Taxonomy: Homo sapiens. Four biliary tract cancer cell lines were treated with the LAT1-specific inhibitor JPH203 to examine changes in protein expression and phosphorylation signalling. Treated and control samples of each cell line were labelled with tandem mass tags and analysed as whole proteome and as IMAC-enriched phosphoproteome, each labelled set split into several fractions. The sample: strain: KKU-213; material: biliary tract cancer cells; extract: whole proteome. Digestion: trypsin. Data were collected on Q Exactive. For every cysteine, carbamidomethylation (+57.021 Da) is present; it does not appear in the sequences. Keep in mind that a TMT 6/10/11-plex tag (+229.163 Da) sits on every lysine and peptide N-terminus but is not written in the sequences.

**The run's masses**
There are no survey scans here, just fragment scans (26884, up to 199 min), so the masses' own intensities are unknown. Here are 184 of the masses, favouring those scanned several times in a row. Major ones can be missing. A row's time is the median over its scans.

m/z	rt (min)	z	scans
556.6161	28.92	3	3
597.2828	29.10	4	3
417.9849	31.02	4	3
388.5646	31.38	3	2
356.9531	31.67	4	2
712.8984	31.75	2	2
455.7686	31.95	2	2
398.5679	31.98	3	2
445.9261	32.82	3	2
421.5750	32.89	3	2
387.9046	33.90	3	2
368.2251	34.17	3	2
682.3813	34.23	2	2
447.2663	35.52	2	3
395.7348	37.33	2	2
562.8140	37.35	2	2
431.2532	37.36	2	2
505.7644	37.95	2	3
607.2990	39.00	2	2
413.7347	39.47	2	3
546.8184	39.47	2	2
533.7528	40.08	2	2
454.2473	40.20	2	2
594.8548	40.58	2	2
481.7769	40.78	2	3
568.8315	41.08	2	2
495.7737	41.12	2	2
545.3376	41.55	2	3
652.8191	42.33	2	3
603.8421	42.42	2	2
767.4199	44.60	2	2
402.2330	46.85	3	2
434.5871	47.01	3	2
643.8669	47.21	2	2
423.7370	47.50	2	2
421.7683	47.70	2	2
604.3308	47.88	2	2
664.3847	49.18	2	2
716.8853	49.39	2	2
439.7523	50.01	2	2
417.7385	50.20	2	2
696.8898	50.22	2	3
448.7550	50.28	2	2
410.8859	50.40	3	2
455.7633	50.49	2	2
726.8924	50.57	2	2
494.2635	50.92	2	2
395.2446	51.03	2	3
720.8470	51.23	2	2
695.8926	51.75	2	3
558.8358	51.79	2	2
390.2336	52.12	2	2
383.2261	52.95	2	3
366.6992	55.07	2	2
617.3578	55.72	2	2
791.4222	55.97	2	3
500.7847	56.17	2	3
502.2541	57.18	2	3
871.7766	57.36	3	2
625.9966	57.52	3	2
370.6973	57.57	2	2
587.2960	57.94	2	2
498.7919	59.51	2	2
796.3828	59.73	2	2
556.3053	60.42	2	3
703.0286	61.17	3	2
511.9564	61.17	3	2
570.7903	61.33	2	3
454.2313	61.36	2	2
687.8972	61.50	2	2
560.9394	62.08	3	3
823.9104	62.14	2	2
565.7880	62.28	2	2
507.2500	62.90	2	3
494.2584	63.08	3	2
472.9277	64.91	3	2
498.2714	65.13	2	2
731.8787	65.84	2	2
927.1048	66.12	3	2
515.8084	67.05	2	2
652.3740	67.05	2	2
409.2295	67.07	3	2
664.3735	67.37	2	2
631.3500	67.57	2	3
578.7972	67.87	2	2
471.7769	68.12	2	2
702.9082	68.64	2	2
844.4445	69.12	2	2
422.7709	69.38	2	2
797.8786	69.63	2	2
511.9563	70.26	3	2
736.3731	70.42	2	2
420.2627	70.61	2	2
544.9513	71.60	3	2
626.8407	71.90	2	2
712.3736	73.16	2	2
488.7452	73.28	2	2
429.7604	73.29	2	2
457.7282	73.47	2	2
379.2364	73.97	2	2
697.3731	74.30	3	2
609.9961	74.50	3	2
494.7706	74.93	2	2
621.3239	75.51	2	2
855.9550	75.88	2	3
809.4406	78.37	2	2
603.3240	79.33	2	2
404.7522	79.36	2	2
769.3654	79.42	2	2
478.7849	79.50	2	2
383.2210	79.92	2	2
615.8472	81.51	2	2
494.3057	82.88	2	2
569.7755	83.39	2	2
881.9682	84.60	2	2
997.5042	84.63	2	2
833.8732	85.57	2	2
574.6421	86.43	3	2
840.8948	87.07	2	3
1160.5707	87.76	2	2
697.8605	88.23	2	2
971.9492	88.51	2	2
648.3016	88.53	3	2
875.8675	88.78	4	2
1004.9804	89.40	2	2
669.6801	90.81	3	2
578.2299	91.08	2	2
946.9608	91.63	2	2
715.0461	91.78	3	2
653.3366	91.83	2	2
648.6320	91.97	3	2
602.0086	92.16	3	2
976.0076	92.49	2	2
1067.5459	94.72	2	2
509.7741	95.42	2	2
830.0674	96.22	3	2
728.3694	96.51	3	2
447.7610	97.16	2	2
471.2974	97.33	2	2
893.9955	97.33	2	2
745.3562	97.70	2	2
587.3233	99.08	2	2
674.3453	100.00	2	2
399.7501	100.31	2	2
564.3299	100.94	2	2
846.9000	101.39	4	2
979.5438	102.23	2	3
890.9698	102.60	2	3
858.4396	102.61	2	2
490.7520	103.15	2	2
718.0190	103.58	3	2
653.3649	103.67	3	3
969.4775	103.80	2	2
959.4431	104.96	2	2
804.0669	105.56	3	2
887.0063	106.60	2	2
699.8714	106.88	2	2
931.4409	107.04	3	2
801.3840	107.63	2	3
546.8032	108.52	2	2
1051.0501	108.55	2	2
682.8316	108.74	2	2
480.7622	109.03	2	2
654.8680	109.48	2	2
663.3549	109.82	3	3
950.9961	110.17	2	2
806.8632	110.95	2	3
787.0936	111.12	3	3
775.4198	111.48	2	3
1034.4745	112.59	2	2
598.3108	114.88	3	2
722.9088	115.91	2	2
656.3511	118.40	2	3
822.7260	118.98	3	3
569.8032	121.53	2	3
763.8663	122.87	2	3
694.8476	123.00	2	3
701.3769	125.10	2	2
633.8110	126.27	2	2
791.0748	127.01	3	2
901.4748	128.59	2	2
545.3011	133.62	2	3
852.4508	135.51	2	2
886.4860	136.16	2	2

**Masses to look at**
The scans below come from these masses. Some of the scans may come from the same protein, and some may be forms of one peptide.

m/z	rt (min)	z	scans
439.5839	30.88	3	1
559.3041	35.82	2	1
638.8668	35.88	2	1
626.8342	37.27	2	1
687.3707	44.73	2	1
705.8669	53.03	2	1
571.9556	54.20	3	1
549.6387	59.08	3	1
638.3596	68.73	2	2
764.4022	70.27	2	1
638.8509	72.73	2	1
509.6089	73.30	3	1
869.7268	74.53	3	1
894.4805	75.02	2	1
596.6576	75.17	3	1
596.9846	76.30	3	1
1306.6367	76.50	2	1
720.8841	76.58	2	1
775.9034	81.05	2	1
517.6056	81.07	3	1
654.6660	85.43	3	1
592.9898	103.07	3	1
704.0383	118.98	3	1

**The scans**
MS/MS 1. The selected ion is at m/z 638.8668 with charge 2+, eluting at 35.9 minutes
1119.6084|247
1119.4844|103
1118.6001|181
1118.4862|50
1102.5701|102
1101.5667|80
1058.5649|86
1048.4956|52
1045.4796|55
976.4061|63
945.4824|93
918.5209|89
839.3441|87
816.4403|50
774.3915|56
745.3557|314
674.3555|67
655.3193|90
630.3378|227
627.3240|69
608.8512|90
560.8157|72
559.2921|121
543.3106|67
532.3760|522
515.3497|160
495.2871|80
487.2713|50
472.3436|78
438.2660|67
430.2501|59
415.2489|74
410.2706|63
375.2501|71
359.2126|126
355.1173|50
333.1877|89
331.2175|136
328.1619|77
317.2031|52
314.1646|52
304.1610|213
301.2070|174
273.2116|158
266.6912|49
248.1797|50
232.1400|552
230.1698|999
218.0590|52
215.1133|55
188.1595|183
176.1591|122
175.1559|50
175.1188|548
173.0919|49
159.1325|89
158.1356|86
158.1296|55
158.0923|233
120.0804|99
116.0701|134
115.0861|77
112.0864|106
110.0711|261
Putative peptide: EAEADKR
Confidence in the match: 0.99
Close rivals: none in contention
Source protein: Laminin subunit alpha-3 (LAMA3, Q16787)
Fragment annotation: 112.0864 imm R-NH3; 158.0923 y(1)-NH3; 175.1188 y(1); 230.1698 cleaved tag; 331.2175 a(1); 359.2126 b(1); 430.2501 b(2); 515.3497 y(2)-NH3; 532.3760 y(2); 559.2921 b(3); 745.3557 b(5); 918.5209 y(6)
Another precursor seems to contribute: GQAGSVSESAR (2+, m/z 639.34): 333.1877 y(3); 415.2489 b(2); 543.3106 b(4); 630.3378 b(5); 816.4403 b(7); 945.4824 b(8)

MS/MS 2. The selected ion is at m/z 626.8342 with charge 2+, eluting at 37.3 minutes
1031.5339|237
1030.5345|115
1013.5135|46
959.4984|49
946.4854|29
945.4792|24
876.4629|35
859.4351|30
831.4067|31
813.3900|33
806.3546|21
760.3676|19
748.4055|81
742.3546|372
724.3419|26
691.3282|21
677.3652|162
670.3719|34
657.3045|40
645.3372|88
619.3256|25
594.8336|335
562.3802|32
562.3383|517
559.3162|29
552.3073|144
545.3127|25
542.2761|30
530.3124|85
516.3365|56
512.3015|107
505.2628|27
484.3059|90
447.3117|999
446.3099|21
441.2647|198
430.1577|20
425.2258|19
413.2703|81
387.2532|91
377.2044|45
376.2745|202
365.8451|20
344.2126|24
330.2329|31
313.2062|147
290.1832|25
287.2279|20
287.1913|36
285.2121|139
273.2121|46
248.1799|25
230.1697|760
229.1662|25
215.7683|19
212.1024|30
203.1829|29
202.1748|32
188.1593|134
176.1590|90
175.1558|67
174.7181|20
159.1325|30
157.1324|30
Putative peptide: M(+15.99)QAN(+0.98)N(+0.98)AK
Confidence in the match: 0.99
Close rivals: none in contention
Source protein: Large ribosomal subunit protein eL29 (RPL29, P47914)
Fragment annotation: 230.1697 cleaved tag; 376.2745 y(1); 377.2044 b(1); 430.1577 int. QAN(+0.98)N(+0.98); 441.2647 b(2)-CH4SO; 447.3117 y(2); 505.2628 b(2); 512.3015 b(3)-CH4SO; 545.3127 y(3)-NH3; 562.3383 y(3); 594.8336 precursor-CH4SO++; 677.3652 y(4); 691.3282 b(4); 742.3546 b(5)-CH4SO; 748.4055 y(5); 806.3546 b(5); 813.3900 b(6)-CH4SO; 859.4351 y(6)-NH3; 876.4629 y(6)

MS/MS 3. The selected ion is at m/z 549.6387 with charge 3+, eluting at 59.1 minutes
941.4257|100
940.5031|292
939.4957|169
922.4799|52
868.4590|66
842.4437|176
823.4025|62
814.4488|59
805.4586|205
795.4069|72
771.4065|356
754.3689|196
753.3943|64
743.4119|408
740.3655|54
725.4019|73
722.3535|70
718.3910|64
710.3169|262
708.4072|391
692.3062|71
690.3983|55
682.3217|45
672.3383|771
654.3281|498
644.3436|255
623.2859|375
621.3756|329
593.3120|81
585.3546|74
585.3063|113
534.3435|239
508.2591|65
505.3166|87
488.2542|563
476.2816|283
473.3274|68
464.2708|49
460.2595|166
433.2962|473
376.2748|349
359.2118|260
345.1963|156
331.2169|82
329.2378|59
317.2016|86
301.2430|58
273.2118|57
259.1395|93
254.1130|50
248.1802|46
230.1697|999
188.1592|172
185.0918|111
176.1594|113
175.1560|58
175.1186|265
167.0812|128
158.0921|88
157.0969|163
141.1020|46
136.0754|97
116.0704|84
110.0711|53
Putative peptide: EEPSVAPSSTGK
Confidence in the match: 0.99
Close rivals: none in contention
Source protein: NADH dehydrogenase [ubiquinone] 1 alpha subcomplex assembly factor 2 (NDUFAF2, Q8N183)
Fragment annotation: 157.0969 int. PS-CO; 167.0812 int. PS-H2O; 185.0918 int. PS; 230.1697 cleaved tag; 331.2169 a(1); 359.2118 b(1); 376.2748 y(1); 433.2962 y(2); 460.2595 a(2); 488.2542 b(2); 534.3435 y(3); 585.3063 b(3); 621.3756 y(4); 644.3436 a(4); 654.3281 b(4)-H2O; 672.3383 b(4); 690.3983 y(5)-H2O; 708.4072 y(5); 743.4119 a(5); 753.3943 b(5)-H2O; 771.4065 b(5); 805.4586 y(6); 814.4488 a(6); 842.4437 b(6); 939.4957 b(7)

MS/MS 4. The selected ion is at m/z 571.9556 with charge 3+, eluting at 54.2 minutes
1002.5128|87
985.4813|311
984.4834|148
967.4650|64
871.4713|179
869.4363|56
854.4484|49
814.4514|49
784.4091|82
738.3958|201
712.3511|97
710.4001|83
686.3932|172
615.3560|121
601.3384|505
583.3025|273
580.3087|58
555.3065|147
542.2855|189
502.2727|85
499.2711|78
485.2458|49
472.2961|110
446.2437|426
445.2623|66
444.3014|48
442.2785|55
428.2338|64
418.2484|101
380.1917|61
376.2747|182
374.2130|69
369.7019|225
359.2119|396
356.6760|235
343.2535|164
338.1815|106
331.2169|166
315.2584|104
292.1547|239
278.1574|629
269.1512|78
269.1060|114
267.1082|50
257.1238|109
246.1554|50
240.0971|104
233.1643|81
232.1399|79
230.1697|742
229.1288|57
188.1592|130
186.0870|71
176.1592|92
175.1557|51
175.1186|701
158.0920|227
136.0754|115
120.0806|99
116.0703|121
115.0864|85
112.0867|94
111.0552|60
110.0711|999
Putative peptide: ESHEMGQALQQAR
Confidence in the match: 0.99
Close rivals: none in contention
Source protein: Sperm-associated antigen 5 (SPAG5, Q96R06)
Fragment annotation: 110.0711 imm H; 112.0867 imm R-NH3; 158.0920 y(1)-NH3; 175.1186 y(1); 186.0870 int. GQ; 229.1288 y(2)-NH3; 230.1697 cleaved tag; 246.1554 y(2); 257.1238 int. QQ; 267.1082 int. HE; 292.1547 b(3)++; 331.2169 a(1); 356.6760 b(4)++; 359.2119 b(1); 374.2130 y(3); 418.2484 a(2); 428.2338 b(2)-H2O; 446.2437 b(2); 485.2458 y(4)-NH3; 502.2727 y(4); 555.3065 a(3); 583.3025 b(3); 615.3560 y(5); 686.3932 y(6); 712.3511 b(4); 814.4514 y(7); 854.4484 y(8)-NH3; 871.4713 y(8); 985.4813 y(9)-NH3; 1002.5128 y(9)
Another precursor seems to contribute: ELEHMVR (2+, m/z 571.81): 472.2961 b(2); 542.2855 y(4); 601.3384 b(3); 738.3958 b(4); 784.4091 y(6); 869.4363 b(5)

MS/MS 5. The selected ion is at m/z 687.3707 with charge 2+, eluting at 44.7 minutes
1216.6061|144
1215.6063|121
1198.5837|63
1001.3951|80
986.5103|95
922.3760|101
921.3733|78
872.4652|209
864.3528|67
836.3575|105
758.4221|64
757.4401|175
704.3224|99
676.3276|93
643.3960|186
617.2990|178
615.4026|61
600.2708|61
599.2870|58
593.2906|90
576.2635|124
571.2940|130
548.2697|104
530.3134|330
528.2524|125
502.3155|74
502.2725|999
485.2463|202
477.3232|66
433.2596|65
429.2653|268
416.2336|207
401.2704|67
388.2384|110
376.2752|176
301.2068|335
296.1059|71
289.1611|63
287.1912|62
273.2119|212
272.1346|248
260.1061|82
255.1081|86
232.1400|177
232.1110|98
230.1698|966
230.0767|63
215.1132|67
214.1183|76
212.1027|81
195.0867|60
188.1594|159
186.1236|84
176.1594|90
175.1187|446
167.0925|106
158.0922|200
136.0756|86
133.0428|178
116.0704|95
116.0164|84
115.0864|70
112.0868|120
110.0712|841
Putative peptide: AQTLNN(+0.98)NVNR
Confidence in the match: 0.99
Close rivals: none in contention
Source protein: Laminin subunit alpha-3 (LAMA3, Q16787)
Fragment annotation: 112.0868 imm R-NH3; 158.0922 y(1)-NH3; 175.1187 y(1); 186.1236 int. NV-CO; 214.1183 int. NV; 230.0767 int. NN(+0.98); 230.1698 cleaved tag; 272.1346 y(2)-NH3; 273.2119 a(1); 289.1611 y(2); 301.2068 b(1); 401.2704 a(2); 429.2653 b(2); 485.2463 y(4)-NH3; 502.2725 y(4); 502.3155 a(3); 530.3134 b(3); 600.2708 y(5)-NH3; 615.4026 a(4); 617.2990 y(5); 643.3960 b(4); 757.4401 b(5); 872.4652 b(6); 986.5103 b(7)

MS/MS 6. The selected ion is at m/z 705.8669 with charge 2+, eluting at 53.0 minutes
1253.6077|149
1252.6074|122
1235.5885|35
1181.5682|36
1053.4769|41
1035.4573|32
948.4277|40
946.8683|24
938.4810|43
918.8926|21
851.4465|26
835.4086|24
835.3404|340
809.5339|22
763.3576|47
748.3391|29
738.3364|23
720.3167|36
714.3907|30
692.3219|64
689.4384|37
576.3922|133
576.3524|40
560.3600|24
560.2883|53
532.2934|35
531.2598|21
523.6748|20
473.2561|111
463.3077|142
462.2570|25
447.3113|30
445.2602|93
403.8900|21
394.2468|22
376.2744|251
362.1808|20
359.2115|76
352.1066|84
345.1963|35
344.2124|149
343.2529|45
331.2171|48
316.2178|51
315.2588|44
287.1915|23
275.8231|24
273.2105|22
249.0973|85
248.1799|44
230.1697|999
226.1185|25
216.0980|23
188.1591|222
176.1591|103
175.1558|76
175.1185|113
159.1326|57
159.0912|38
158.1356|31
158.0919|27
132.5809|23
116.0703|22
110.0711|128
Putative peptide: NESCDISK
Confidence in the match: 0.99
Close rivals: none in contention
Source protein: Centromere protein F (CENPF, P49454)
Fragment annotation: 230.1697 cleaved tag; 316.2178 a(1); 344.2124 b(1); 376.2744 y(1); 445.2602 a(2); 463.3077 y(2); 473.2561 b(2); 532.2934 a(3); 560.2883 b(3); 576.3922 y(3); 692.3219 a(4); 720.3167 b(4); 835.3404 b(5); 851.4465 y(5); 938.4810 y(6); 948.4277 b(6); 1035.4573 b(7)

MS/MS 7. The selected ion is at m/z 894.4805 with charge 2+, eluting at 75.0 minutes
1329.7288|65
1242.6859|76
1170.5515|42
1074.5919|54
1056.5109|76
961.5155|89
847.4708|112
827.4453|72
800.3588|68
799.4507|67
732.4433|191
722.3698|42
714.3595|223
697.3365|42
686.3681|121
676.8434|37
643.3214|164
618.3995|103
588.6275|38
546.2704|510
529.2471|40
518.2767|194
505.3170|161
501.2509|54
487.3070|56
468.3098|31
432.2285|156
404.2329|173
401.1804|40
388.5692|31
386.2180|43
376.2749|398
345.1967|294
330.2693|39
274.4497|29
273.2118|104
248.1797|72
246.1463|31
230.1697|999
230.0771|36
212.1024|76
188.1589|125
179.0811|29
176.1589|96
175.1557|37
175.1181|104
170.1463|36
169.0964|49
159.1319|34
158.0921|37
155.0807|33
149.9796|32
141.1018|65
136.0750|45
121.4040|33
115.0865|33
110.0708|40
Putative peptide: N(+0.98)SNPALNDNLEK
Confidence in the match: 0.99
Close rivals: none in contention
Source protein: Chloride intracellular channel protein 1 (CLIC1, O00299)
Fragment annotation: 141.1018 int. PA-CO; 169.0964 int. PA; 212.1024 int. NP; 230.0771 int. ND; 230.1697 cleaved tag; 345.1967 b(1); 376.2749 y(1); 404.2329 a(2); 432.2285 b(2); 487.3070 y(2)-H2O; 505.3170 y(2); 518.2767 a(3); 529.2471 b(3)-NH3; 546.2704 b(3); 618.3995 y(3); 643.3214 b(4); 686.3681 a(5); 697.3365 b(5)-NH3; 714.3595 b(5); 732.4433 y(4); 799.4507 a(6); 827.4453 b(6); 847.4708 y(5); 961.5155 y(6); 1056.5109 b(8); 1074.5919 y(7); 1170.5515 b(9); 1242.6859 y(9)

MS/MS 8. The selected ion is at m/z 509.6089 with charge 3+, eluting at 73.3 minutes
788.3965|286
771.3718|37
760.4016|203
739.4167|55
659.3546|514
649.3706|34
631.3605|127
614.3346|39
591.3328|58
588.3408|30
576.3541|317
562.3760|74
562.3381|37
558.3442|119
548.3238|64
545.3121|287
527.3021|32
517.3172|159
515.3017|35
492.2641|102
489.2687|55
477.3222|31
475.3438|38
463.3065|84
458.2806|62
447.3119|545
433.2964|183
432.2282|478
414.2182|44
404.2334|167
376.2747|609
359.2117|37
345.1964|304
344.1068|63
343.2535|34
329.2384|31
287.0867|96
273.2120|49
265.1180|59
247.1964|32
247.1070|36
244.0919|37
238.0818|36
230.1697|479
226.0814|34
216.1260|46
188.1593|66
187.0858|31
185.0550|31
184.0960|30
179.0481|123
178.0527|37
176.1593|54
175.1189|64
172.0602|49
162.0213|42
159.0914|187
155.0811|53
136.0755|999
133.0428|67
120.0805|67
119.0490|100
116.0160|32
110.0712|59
Putative peptide: DSLNEYEAK
Confidence in the match: 0.99
Close rivals: none in contention
Source protein: Laminin subunit alpha-3 (LAMA3, Q16787)
Fragment annotation: 136.0755 imm Y; 226.0814 int. NE-H2O; 230.1697 cleaved tag; 244.0919 int. NE; 345.1964 b(1); 376.2747 y(1); 404.2334 a(2); 414.2182 b(2)-H2O; 432.2282 b(2); 447.3119 y(2); 517.3172 a(3); 527.3021 b(3)-H2O; 545.3121 b(3); 558.3442 y(3)-H2O; 576.3541 y(3); 631.3605 a(4); 659.3546 b(4); 739.4167 y(4); 760.4016 a(5); 771.3718 b(5)-NH3; 788.3965 b(5)

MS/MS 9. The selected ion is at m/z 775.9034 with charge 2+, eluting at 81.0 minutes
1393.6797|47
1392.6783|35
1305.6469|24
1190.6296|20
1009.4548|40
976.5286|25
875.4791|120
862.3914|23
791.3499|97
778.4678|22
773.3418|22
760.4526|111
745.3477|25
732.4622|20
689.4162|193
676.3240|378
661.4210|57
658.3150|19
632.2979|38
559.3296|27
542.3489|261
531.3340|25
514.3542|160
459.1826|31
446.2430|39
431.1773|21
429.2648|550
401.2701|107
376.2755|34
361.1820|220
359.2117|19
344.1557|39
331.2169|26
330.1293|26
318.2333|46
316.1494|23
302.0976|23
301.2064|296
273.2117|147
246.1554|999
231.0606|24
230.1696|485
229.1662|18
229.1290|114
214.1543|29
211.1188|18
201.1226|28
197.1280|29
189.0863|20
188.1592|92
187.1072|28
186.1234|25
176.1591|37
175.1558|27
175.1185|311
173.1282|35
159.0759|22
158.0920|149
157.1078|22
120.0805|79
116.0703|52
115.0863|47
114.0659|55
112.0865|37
Putative peptide: AQIFAN(+0.98)TVDN(+0.98)AR
Confidence in the match: 0.99
Close rivals: none in contention
Source protein: Keratin, type I cytoskeletal 18 (KRT18, P05783) (or a close relative)
Fragment annotation: 112.0865 imm R-NH3; 120.0805 imm F; 157.1078 y(1)-H2O; 158.0920 y(1)-NH3; 173.1282 int. TV-CO; 175.1185 y(1); 201.1226 int. TV; 229.1290 y(2)-NH3; 230.1696 cleaved tag; 231.0606 int. DN(+0.98); 246.1554 y(2); 273.2117 a(1); 301.2064 b(1); 302.0976 int. DN(+0.98)A; 316.1494 int. N(+0.98)TV; 330.1293 int. VDN(+0.98); 344.1557 y(3)-NH3; 361.1820 y(3); 401.2701 a(2); 429.2648 b(2); 431.1773 int. N(+0.98)TVD; 459.1826 y(4)-NH3; 514.3542 a(3); 542.3489 b(3); 658.3150 y(6)-H2O; 661.4210 a(4); 676.3240 y(6); 689.4162 b(4); 732.4622 a(5); 760.4526 b(5); 773.3418 y(7)-H2O; 791.3499 y(7); 862.3914 y(8); 875.4791 b(6); 976.5286 b(7); 1009.4548 y(9); 1190.6296 b(9); 1305.6469 b(10)

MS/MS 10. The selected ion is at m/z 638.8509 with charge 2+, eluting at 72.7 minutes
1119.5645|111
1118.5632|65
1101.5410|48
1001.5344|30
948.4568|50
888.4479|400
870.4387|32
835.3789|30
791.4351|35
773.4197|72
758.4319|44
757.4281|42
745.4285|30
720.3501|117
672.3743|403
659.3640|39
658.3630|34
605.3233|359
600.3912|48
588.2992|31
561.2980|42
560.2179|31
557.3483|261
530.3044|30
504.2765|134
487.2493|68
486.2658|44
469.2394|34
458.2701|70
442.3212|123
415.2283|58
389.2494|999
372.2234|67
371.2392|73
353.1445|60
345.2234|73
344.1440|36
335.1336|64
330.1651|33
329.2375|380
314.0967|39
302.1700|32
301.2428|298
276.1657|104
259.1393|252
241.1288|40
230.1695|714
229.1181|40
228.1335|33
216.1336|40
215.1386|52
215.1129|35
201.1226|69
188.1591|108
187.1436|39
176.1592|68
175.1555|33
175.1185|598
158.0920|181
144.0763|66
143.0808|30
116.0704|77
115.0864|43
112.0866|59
Putative peptide: VIDDTN(+0.98)ITR
Confidence in the match: 0.99
Close rivals: none in contention
Source protein: Keratin, type I cytoskeletal 18 (KRT18, P05783) (or a close relative)
Fragment annotation: 112.0866 imm R-NH3; 158.0920 y(1)-NH3; 175.1185 y(1); 187.1436 int. IT-CO; 201.1226 int. ID-CO; 215.1386 int. IT; 229.1181 int. ID; 230.1695 cleaved tag; 259.1393 y(2)-NH3; 276.1657 y(2); 301.2428 a(1); 329.2375 b(1); 330.1651 int. TN(+0.98)I; 344.1440 int. IDD; 371.2392 y(3)-H2O; 372.2234 y(3)-NH3; 389.2494 y(3); 442.3212 b(2); 486.2658 y(4)-H2O; 487.2493 y(4)-NH3; 504.2765 y(4); 557.3483 b(3); 588.2992 y(5)-NH3; 605.3233 y(5); 672.3743 b(4); 720.3501 y(6); 745.4285 a(5); 773.4197 b(5); 835.3789 y(7); 870.4387 b(6)-H2O; 888.4479 b(6); 948.4568 y(8); 1001.5344 b(7)

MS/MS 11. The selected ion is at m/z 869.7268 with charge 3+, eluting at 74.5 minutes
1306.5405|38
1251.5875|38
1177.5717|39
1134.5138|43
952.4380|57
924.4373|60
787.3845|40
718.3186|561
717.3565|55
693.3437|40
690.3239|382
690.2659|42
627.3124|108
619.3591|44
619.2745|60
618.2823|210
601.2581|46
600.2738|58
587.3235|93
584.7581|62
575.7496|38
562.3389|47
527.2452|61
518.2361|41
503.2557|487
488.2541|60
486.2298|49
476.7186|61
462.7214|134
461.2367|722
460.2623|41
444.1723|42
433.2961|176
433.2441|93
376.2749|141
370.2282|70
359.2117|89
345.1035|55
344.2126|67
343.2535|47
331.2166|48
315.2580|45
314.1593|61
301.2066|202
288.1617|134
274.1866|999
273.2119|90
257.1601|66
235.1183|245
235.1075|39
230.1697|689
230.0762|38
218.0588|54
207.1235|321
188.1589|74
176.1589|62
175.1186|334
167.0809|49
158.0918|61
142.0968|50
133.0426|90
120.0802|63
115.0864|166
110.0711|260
Putative peptide: ACPCPHTN(+0.98)SFATGCVVN(+0.98)GGDVR
Confidence in the match: 0.90
Close rivals: ACPCPHTNSFATGCVVN(+0.98)GGDVR as its M+1 isotope, 0.05
Deamidation and a 13C precursor both add about 1 Da.
Source protein: Laminin subunit alpha-3 (LAMA3, Q16787)
Fragment annotation for the leading candidate: 110.0711 imm H; 120.0802 imm F; 133.0426 imm C(cam); 158.0918 y(1)-NH3; 175.1186 y(1); 207.1235 int. PH-CO; 218.0588 int. GC; 230.0762 int. N(+0.98)GG; 230.1697 cleaved tag; 235.1075 int. SF; 235.1183 int. PH; 257.1601 y(2)-NH3; 273.2119 a(1); 274.1866 y(2); 301.2066 b(1); 345.1035 int. N(+0.98)GGD; 433.2441 a(2); 461.2367 b(2); 476.7186 b(6)++; 486.2298 y(5)-NH3; 503.2557 y(5); 518.2361 b(7)-H2O++; 527.2452 b(7)++; 575.7496 b(8)-H2O++; 584.7581 b(8)++; 600.2738 y(6)-H2O; 601.2581 y(6)-NH3; 618.2823 y(6); 690.3239 a(4); 717.3565 y(7); 718.3186 b(4); 924.4373 a(6); 952.4380 b(6); 1134.5138 y(11)

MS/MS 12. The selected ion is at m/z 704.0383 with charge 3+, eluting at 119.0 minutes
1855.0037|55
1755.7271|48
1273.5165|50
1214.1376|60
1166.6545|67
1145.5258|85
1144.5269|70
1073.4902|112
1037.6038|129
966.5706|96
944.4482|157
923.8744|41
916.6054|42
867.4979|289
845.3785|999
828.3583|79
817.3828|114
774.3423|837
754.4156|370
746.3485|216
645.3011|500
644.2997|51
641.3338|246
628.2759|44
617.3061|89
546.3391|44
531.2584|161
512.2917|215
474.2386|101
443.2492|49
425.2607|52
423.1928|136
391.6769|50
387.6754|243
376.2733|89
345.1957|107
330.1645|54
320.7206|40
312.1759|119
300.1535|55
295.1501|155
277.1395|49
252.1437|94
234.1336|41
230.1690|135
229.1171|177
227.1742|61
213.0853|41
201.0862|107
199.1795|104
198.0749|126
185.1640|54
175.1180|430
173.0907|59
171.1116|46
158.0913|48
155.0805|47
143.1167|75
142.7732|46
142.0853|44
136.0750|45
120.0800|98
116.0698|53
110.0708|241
Putative peptide: DEGNEAVEAVLLESIHR
Confidence in the match: 0.99
Close rivals: none in contention
Source protein: Sterile alpha motif domain-containing protein 9 (SAMD9, Q5K651)
Fragment annotation: 110.0708 imm H; 143.1167 int. AV-CO; 158.0913 y(1)-NH3; 171.1116 int. AV; 173.0907 int. EA-CO; 175.1180 y(1); 199.1795 int. LL-CO; 201.0862 int. EA; 227.1742 int. LL; 229.1171 int. VE; 230.1690 cleaved tag; 295.1501 y(2)-NH3; 300.1535 int. EAV; 312.1759 y(2); 330.1645 int. LES; 345.1957 b(1); 425.2607 y(3); 443.2492 int. LLES; 474.2386 b(2); 512.2917 y(4); 531.2584 b(3); 617.3061 a(4); 628.2759 b(4)-NH3; 641.3338 y(5); 645.3011 b(4); 746.3485 a(5); 754.4156 y(6); 774.3423 b(5); 817.3828 a(6); 828.3583 b(6)-NH3; 845.3785 b(6); 867.4979 y(7); 944.4482 b(7); 966.5706 y(8); 1037.6038 y(9); 1073.4902 b(8); 1144.5269 b(9); 1145.5258 b(9) M+1; 1166.6545 y(10)

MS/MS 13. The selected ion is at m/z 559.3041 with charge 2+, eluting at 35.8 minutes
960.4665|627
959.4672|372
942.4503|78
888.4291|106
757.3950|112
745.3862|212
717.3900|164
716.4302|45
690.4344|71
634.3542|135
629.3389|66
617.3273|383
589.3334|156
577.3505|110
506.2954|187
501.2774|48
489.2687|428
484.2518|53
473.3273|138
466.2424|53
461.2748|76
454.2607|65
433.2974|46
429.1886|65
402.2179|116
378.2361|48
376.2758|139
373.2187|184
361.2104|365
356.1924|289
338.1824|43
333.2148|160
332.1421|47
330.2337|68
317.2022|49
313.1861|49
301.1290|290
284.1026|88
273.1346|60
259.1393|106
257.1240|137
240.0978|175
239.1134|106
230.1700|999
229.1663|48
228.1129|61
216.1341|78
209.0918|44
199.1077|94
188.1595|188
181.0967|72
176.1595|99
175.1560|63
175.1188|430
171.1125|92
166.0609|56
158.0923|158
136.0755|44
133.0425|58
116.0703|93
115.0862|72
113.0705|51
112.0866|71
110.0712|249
Putative peptide: MQQQPTR
Confidence in the match: 0.99
Close rivals: none in contention
Source protein: ATP-binding cassette sub-family F member 3 (ABCF3, Q9NUQ8)
Fragment annotation: 112.0866 imm R-NH3; 158.0923 y(1)-NH3; 175.1188 y(1); 230.1700 cleaved tag; 259.1393 y(2)-NH3; 333.2148 a(1); 356.1924 y(3)-NH3; 361.2104 b(1); 373.2187 y(3); 461.2748 a(2); 484.2518 y(4)-NH3; 489.2687 b(2); 501.2774 y(4); 589.3334 a(3); 617.3273 b(3); 629.3389 y(5); 717.3900 a(4); 745.3862 b(4); 757.3950 y(6)

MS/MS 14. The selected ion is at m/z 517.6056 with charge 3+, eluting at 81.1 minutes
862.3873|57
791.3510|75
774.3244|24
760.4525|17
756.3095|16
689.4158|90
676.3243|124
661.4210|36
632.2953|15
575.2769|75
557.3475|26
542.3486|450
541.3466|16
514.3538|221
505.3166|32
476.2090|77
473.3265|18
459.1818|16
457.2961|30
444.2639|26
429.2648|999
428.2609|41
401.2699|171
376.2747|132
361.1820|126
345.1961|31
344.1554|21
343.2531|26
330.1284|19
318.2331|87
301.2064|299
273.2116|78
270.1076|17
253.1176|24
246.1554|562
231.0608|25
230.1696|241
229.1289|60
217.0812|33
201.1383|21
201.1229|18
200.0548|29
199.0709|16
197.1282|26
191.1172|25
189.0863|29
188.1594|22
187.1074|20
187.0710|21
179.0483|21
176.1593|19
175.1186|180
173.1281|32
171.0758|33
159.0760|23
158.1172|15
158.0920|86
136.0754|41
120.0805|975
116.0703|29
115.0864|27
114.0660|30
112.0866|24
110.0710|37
Same neutral mass as scan 9, at another charge and at about the same time. Recurring here: that scan's b(4), b(5), y(1), y(2), y(3), y(6), y(7) and y(8).
Putative peptide: AQIFAN(+0.98)TVDN(+0.98)AR
Confidence in the match: 0.99
Close rivals: none in contention
Source protein: Keratin, type I cytoskeletal 18 (KRT18, P05783) (or a close relative)
Fragment annotation: 112.0866 imm R-NH3; 120.0805 imm F; 158.0920 y(1)-NH3; 159.0760 int. AN(+0.98)-CO; 173.1281 int. TV-CO; 175.1186 y(1); 187.0710 int. AN(+0.98); 189.0863 int. N(+0.98)T-CO; 199.0709 int. N(+0.98)T-H2O; 201.1229 int. TV; 217.0812 int. N(+0.98)T; 229.1289 y(2)-NH3; 230.1696 cleaved tag; 231.0608 int. DN(+0.98); 246.1554 y(2); 273.2116 a(1); 301.2064 b(1); 330.1284 int. VDN(+0.98); 344.1554 y(3)-NH3; 361.1820 y(3); 401.2699 a(2); 429.2648 b(2); 459.1818 y(4)-NH3; 476.2090 y(4); 514.3538 a(3); 542.3486 b(3); 575.2769 y(5); 661.4210 a(4); 676.3243 y(6); 689.4158 b(4); 760.4525 b(5); 774.3244 y(7)-NH3; 791.3510 y(7); 862.3873 y(8)

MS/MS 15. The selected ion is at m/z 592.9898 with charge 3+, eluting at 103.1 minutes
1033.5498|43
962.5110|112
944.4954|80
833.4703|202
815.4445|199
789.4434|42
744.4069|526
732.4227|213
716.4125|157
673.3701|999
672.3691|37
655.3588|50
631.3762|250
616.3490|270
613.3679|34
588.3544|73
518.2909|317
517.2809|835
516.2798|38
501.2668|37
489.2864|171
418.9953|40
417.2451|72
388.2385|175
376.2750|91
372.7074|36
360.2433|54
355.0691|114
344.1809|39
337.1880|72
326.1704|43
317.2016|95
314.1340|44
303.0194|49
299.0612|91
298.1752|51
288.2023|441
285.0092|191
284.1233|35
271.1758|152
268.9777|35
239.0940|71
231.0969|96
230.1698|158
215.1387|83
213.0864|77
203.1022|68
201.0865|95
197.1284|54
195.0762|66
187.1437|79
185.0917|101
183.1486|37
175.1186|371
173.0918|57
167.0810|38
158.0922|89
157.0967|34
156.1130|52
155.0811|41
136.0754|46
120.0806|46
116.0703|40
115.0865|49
Putative peptide: SAEVGAAETTLTELR
Confidence in the match: 0.99
Close rivals: none in contention
Source protein: Keratin, type I cytoskeletal 18 (KRT18, P05783) (or a close relative)
Fragment annotation: 157.0967 int. VG; 158.0922 y(1)-NH3; 173.0918 int. AE-CO; 175.1186 y(1); 185.0917 int. TT-H2O; 187.1437 int. TL-CO; 197.1284 int. TL-H2O; 201.0865 int. AE; 203.1022 int. TT; 213.0864 int. ET-H2O; 215.1387 int. TL; 230.1698 cleaved tag; 231.0969 int. ET; 271.1758 y(2)-NH3; 288.2023 y(2); 317.2016 b(1); 326.1704 int. LTE-H2O; 344.1809 int. LTE; 360.2433 a(2); 388.2385 b(2); 417.2451 y(3); 489.2864 a(3); 501.2668 y(4)-NH3; 517.2809 b(3); 518.2909 y(4); 588.3544 a(4); 613.3679 y(5)-H2O; 616.3490 b(4); 631.3762 y(5); 655.3588 b(5)-H2O; 673.3701 b(5); 716.4125 a(6); 732.4227 y(6); 744.4069 b(6); 815.4445 b(7); 833.4703 y(7); 944.4954 b(8); 962.5110 y(8); 1033.5498 y(9)

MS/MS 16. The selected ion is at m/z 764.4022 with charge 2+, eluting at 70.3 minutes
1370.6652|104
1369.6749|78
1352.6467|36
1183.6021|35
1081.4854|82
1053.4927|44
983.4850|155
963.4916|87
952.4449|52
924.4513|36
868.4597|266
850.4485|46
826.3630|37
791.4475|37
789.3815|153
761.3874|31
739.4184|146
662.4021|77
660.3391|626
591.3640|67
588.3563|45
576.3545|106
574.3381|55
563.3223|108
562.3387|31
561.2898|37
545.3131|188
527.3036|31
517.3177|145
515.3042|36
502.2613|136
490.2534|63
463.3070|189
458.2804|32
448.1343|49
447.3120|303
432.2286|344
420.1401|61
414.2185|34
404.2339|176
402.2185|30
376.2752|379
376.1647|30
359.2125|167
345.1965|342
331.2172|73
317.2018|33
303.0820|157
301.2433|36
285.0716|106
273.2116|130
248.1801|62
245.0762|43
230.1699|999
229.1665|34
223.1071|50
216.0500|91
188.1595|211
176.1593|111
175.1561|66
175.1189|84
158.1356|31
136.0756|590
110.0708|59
Relative to scan 8, this peptide measures about 0.98 Da heavier. Shared peaks include scan 8's b(1), b(2), b(3), y(1), y(2), y(3) and y(4). Moved by the same mass: scan 8's b(4) to 660.3391, b(5) to 789.3815.
Putative peptide: DSLN(+0.98)EYEAK
Confidence in the match: 0.99
Close rivals: none in contention
Source protein: Laminin subunit alpha-3 (LAMA3, Q16787)
Fragment annotation: 136.0756 imm Y; 230.1699 cleaved tag; 245.0762 int. N(+0.98)E; 317.2018 a(1); 345.1965 b(1); 376.2752 y(1); 404.2339 a(2); 414.2185 b(2)-H2O; 432.2286 b(2); 447.3120 y(2); 517.3177 a(3); 527.3036 b(3)-H2O; 545.3131 b(3); 576.3545 y(3); 660.3391 b(4); 739.4184 y(4); 761.3874 a(5); 789.3815 b(5); 850.4485 y(5)-H2O; 868.4597 y(5); 924.4513 a(6); 952.4449 b(6); 983.4850 y(6); 1053.4927 a(7); 1081.4854 b(7); 1183.6021 y(8)

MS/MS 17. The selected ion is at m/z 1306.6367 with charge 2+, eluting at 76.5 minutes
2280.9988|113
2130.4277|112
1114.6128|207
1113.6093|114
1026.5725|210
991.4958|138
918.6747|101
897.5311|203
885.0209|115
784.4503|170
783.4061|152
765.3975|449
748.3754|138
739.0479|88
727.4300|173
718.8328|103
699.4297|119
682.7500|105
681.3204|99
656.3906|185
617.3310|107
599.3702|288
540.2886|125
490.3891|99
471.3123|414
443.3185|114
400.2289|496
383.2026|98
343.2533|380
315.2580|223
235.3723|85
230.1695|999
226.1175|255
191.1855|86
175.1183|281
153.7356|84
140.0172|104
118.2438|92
Putative peptide: LQQGAGLESPQGQPEPGAAS(+79.97)PQR
Confidence in the match: 0.99
Close rivals: none in contention
Source protein: Coiled-coil domain-containing protein 86 (CCDC86, Q9H6F5)
Fragment annotation: 175.1183 y(1); 226.1175 int. PQ; 230.1695 cleaved tag; 315.2580 a(1); 343.2533 b(1); 383.2026 y(3)-NH3; 400.2289 y(3); 443.3185 a(2); 471.3123 b(2); 540.2886 y(5)-H3PO4; 599.3702 b(3); 656.3906 b(4); 699.4297 a(5); 727.4300 b(5); 765.3975 y(8)-H3PO4; 784.4503 b(6); 897.5311 b(7); 991.4958 y(10)-H3PO4; 1026.5725 b(8); 1113.6093 b(9)

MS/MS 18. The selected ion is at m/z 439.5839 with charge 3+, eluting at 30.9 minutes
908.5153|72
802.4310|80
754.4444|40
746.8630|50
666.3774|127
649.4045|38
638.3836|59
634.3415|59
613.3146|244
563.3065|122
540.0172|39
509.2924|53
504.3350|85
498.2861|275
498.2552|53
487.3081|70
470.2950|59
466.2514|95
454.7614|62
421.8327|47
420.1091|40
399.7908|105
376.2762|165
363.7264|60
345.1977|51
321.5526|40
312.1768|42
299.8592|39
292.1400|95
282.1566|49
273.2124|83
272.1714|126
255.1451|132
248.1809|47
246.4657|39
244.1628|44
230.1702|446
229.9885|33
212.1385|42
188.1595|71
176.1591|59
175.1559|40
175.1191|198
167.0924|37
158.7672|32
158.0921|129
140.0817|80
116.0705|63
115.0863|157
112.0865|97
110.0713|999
Putative peptide: ERPAAPGHPR
Confidence in the match: 0.99
Close rivals: none in contention
Source protein: Ubiquitin domain-containing protein 1 (UBTD1, Q9HAC8)
Fragment annotation: 110.0713 imm H; 112.0865 imm R-NH3; 158.0921 y(1)-NH3; 175.1191 y(1); 230.1702 cleaved tag; 255.1451 y(2)-NH3; 272.1714 y(2); 282.1566 y(5)++; 292.1400 int. PGH; 454.7614 b(7)++; 466.2514 y(4); 498.2861 b(2)-NH3; 563.3065 y(5); 634.3415 y(6); 666.3774 b(4)-NH3; 754.4444 b(5); 802.4310 y(8); 908.5153 b(7)

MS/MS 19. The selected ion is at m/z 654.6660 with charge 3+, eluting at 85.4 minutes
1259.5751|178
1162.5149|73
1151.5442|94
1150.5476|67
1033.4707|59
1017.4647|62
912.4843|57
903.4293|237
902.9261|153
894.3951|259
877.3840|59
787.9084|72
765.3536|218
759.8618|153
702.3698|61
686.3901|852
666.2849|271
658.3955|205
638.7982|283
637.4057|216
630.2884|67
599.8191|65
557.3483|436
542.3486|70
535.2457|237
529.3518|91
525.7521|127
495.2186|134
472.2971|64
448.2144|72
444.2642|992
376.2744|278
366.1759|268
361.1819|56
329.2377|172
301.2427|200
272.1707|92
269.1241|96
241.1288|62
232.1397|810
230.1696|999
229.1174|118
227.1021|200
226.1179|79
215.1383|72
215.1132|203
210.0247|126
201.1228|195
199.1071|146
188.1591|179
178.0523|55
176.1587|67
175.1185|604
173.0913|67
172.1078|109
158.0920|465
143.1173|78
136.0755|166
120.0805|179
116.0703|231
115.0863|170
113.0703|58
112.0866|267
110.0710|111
Putative peptide: VDLEPEREVMSSEGR
Confidence in the match: 0.99
Close rivals: none in contention
Source protein: Ras-related protein Rap-2c (RAP2C, Q9Y3L5)
Fragment annotation: 112.0866 imm R-NH3; 158.0920 y(1)-NH3; 175.1185 y(1); 199.1071 int. EP-CO; 201.1228 int. DL-CO; 215.1132 y(2)-NH3; 227.1021 int. EP; 229.1174 int. DL; 230.1696 cleaved tag; 232.1397 y(2); 301.2427 a(1); 329.2377 b(1); 361.1819 y(3); 444.2642 b(2); 448.2144 y(4); 525.7521 y(9)++; 529.3518 a(3); 535.2457 y(5); 557.3483 b(3); 630.2884 y(11)-NH3++; 638.7982 y(11)++; 658.3955 a(4); 666.2849 y(6); 686.3901 b(4); 759.8618 y(13)++; 765.3536 y(7); 894.3951 y(8); 912.4843 b(6); 1033.4707 y(9)-NH3; 1162.5149 y(10)-NH3; 1259.5751 y(11)-NH3

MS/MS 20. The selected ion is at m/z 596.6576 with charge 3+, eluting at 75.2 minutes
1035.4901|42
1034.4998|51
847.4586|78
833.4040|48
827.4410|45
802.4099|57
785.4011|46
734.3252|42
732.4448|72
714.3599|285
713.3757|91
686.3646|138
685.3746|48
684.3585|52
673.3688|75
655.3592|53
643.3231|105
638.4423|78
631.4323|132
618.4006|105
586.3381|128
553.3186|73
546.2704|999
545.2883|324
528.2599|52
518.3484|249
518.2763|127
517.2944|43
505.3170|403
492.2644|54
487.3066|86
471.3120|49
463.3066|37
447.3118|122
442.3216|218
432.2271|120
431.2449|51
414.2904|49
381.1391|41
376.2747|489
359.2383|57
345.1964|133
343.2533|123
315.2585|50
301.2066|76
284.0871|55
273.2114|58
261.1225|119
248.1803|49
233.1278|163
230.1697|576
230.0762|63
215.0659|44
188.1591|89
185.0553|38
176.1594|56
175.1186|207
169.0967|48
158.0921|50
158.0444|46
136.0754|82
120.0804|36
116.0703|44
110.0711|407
The same neutral mass as scan 7, at another charge and at about the same time. The peaks in common include scan 7's b(3), b(4), b(5), b(6), y(1), y(2), y(3) and y(4).
Putative peptide: N(+0.98)SNPALNDNLEK
Confidence in the match: 0.98
Close rivals: none in contention
Source protein: Chloride intracellular channel protein 1 (CLIC1, O00299)
Fragment annotation: 230.1697 cleaved tag; 345.1964 b(1); 376.2747 y(1); 432.2271 b(2); 487.3066 y(2)-H2O; 505.3170 y(2); 518.2763 a(3); 528.2599 b(3)-H2O; 546.2704 b(3); 618.4006 y(3); 643.3231 b(4); 686.3646 a(5); 713.3757 y(11)-H2O++; 714.3599 b(5); 732.4448 y(4); 827.4410 b(6)

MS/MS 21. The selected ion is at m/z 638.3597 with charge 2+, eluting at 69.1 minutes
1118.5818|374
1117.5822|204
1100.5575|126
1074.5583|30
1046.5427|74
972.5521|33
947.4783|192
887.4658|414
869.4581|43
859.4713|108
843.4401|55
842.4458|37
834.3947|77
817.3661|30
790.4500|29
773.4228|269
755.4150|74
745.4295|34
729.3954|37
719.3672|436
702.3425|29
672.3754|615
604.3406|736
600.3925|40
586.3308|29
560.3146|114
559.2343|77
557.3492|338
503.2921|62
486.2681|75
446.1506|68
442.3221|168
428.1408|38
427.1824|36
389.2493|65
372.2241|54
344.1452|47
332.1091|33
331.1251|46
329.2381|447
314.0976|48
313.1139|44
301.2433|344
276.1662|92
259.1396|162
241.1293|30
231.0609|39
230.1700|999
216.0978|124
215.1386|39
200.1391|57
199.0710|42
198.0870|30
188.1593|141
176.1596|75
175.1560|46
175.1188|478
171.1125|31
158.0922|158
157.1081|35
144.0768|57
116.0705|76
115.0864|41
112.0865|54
Relative to scan 10, the neutral mass is about 0.98 Da lighter. Recurring here: that scan's b(1), b(2), b(3), b(4), b(5), y(1), y(2) and y(3). Shifted by that mass: that scan's b(6) to 887.4658, y(4) to 503.2921, y(5) to 604.3406, y(6) to 719.3672, y(7) to 834.3947.
Putative peptide: VIDDTNITR
Confidence in the match: 0.99
Close rivals: none in contention
Source protein: Keratin, type I cytoskeletal 18 (KRT18, P05783) (or a close relative)
Fragment annotation: 112.0865 imm R-NH3; 157.1081 y(1)-H2O; 158.0922 y(1)-NH3; 175.1188 y(1); 198.0870 int. TN-H2O; 215.1386 int. IT; 216.0978 int. TN; 230.1700 cleaved tag; 231.0609 int. DD; 259.1396 y(2)-NH3; 276.1662 y(2); 301.2433 a(1); 313.1139 int. DTN-H2O; 314.0976 int. DDT-H2O; 329.2381 b(1); 331.1251 int. DTN; 332.1091 int. DDT; 344.1452 int. IDD; 372.2241 y(3)-NH3; 389.2493 y(3); 442.3221 b(2); 446.1506 int. DDTN; 486.2681 y(4)-NH3; 503.2921 y(4); 557.3492 b(3); 586.3308 y(5)-H2O; 604.3406 y(5); 672.3754 b(4); 702.3425 y(6)-NH3; 719.3672 y(6); 745.4295 a(5); 755.4150 b(5)-H2O; 773.4228 b(5); 817.3661 y(7)-NH3; 834.3947 y(7); 859.4713 a(6); 869.4581 b(6)-H2O; 887.4658 b(6); 947.4783 y(8)

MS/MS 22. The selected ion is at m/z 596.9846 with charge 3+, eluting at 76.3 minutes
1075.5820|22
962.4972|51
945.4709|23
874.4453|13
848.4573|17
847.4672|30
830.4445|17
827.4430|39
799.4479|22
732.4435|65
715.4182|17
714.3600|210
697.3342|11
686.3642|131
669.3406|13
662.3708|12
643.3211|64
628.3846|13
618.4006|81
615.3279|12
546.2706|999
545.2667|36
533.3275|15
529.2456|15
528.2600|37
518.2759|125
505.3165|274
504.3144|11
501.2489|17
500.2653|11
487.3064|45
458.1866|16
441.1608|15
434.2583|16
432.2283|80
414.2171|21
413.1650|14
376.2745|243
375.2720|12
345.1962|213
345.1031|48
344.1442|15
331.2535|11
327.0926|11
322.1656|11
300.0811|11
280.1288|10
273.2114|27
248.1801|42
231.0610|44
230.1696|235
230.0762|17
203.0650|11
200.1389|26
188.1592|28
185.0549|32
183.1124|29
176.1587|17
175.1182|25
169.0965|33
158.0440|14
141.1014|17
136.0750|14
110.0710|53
Compared with scan 20, this peptide measures about 0.98 Da heavier. Recurring here: that scan's b(3), b(4), b(5), b(6), y(1), y(2), y(3) and y(4).
Putative peptide: N(+0.98)SNPALN(+0.98)DNLEK
Confidence in the match: 0.90
Close rivals: N(+0.98)SNPALNDN(+0.98)LEK, 0.10
The site of the modification is ambiguous.
Source protein: Chloride intracellular channel protein 1 (CLIC1, O00299)
Fragment annotation for the leading candidate: 141.1014 int. PA-CO; 169.0965 int. PA; 203.0650 int. N(+0.98)D-CO; 230.0762 int. DN; 230.1696 cleaved tag; 231.0610 int. N(+0.98)D; 344.1442 int. LN(+0.98)D; 345.1031 int. N(+0.98)DN; 345.1962 b(1); 376.2745 y(1); 414.2171 b(2)-H2O; 432.2283 b(2); 458.1866 int. LN(+0.98)DN; 487.3064 y(2)-H2O; 505.3165 y(2); 518.2759 a(3); 528.2600 b(3)-H2O; 529.2456 b(3)-NH3; 546.2706 b(3); 615.3279 a(4); 618.4006 y(3); 643.3211 b(4); 686.3642 a(5); 697.3342 b(5)-NH3; 714.3600 b(5); 715.4182 y(4)-NH3; 732.4435 y(4); 799.4479 a(6); 827.4430 b(6); 830.4445 y(5)-NH3; 847.4672 y(5); 945.4709 y(6)-NH3; 962.4972 y(6); 1075.5820 y(7)

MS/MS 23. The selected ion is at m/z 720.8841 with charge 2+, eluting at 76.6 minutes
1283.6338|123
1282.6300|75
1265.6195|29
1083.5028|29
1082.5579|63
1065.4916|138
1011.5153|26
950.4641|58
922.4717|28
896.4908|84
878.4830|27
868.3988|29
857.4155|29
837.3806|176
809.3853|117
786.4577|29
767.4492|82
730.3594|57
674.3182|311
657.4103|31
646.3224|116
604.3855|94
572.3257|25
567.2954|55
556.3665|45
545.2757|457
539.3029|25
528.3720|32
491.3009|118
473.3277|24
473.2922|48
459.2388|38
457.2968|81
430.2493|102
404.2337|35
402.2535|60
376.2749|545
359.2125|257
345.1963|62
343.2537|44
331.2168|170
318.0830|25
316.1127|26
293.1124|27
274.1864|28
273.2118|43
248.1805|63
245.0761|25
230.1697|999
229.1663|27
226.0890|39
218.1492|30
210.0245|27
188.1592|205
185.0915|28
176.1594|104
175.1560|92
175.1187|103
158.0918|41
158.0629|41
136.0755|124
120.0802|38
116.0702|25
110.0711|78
Putative peptide: EADEYLDK
Confidence in the match: 0.99
Close rivals: none in contention
Source protein: Centromere protein F (CENPF, P49454)
Fragment annotation: 136.0755 imm Y; 230.1697 cleaved tag; 245.0761 int. DE; 293.1124 int. EY; 316.1127 int. ADE; 331.2168 a(1); 359.2125 b(1); 376.2749 y(1); 402.2535 a(2); 430.2493 b(2); 473.2922 y(2)-H2O; 491.3009 y(2); 545.2757 b(3); 604.3855 y(3); 646.3224 a(4); 674.3182 b(4); 767.4492 y(4); 809.3853 a(5); 837.3806 b(5); 878.4830 y(5)-H2O; 896.4908 y(5); 922.4717 a(6); 950.4641 b(6); 1011.5153 y(6); 1065.4916 b(7); 1082.5579 y(7)

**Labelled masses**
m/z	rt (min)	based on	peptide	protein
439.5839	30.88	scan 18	ERPAAPGHPR	UBTD1
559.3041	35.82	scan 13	MQQQPTR	ABCF3
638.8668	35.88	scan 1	EAEADKR	LAMA3
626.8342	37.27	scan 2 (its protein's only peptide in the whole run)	M(+15.99)QAN(+0.98)N(+0.98)AK	RPL29 (rests on one peptide)
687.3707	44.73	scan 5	AQTLNN(+0.98)NVNR	LAMA3
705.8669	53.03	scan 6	NESCDISK	CENPF
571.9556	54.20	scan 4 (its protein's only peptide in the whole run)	ESHEMGQALQQAR	SPAG5 (rests on one peptide)
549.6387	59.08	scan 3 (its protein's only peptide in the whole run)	EEPSVAPSSTGK	NDUFAF2 (rests on one peptide)
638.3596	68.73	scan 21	VIDDTNITR	KRT18 (or a close relative)
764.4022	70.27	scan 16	DSLN(+0.98)EYEAK	LAMA3
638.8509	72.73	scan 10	VIDDTN(+0.98)ITR	KRT18 (or a close relative)
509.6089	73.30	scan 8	DSLNEYEAK	LAMA3
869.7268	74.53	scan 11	ACPCPHTN(+0.98)SFATGCVVN(+0.98)GGDVR	LAMA3
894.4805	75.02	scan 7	N(+0.98)SNPALNDNLEK	CLIC1
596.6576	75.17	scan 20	N(+0.98)SNPALNDNLEK	CLIC1
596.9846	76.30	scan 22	N(+0.98)SNPALN(+0.98)DNLEK (site uncertain)	CLIC1
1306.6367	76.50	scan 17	LQQGAGLESPQGQPEPGAAS(+79.97)PQR	CCDC86
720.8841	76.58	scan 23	EADEYLDK	CENPF
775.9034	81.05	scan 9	AQIFAN(+0.98)TVDN(+0.98)AR	KRT18 (or a close relative)
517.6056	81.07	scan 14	AQIFAN(+0.98)TVDN(+0.98)AR	KRT18 (or a close relative)
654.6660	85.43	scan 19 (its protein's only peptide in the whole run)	VDLEPEREVMSSEGR	RAP2C (rests on one peptide)
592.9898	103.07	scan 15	SAEVGAAETTLTELR	KRT18 (or a close relative)
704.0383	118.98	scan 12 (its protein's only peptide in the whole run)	DEGNEAVEAVLLESIHR	SAMD9 (rests on one peptide)

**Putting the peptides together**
- Scans 1, 5, 8, 11 and 16: 4 peptides of Laminin subunit alpha-3 (LAMA3, Q16787). These scans cover residues 1733-1754, 1916-1925, 1991-1997 and 2026-2034 of its 3333 residues.
- Scans 6 and 23: 2 peptides of Centromere protein F (CENPF, P49454). These scans cover residues 1668-1675 and 2856-2863 of its 3114 residues.
- Scans 9, 10, 14, 15 and 21: 3 peptides of Keratin, type I cytoskeletal 18 (KRT18, P05783). These scans cover residues 138-149, 188-196 and 286-300 of its 430 residues.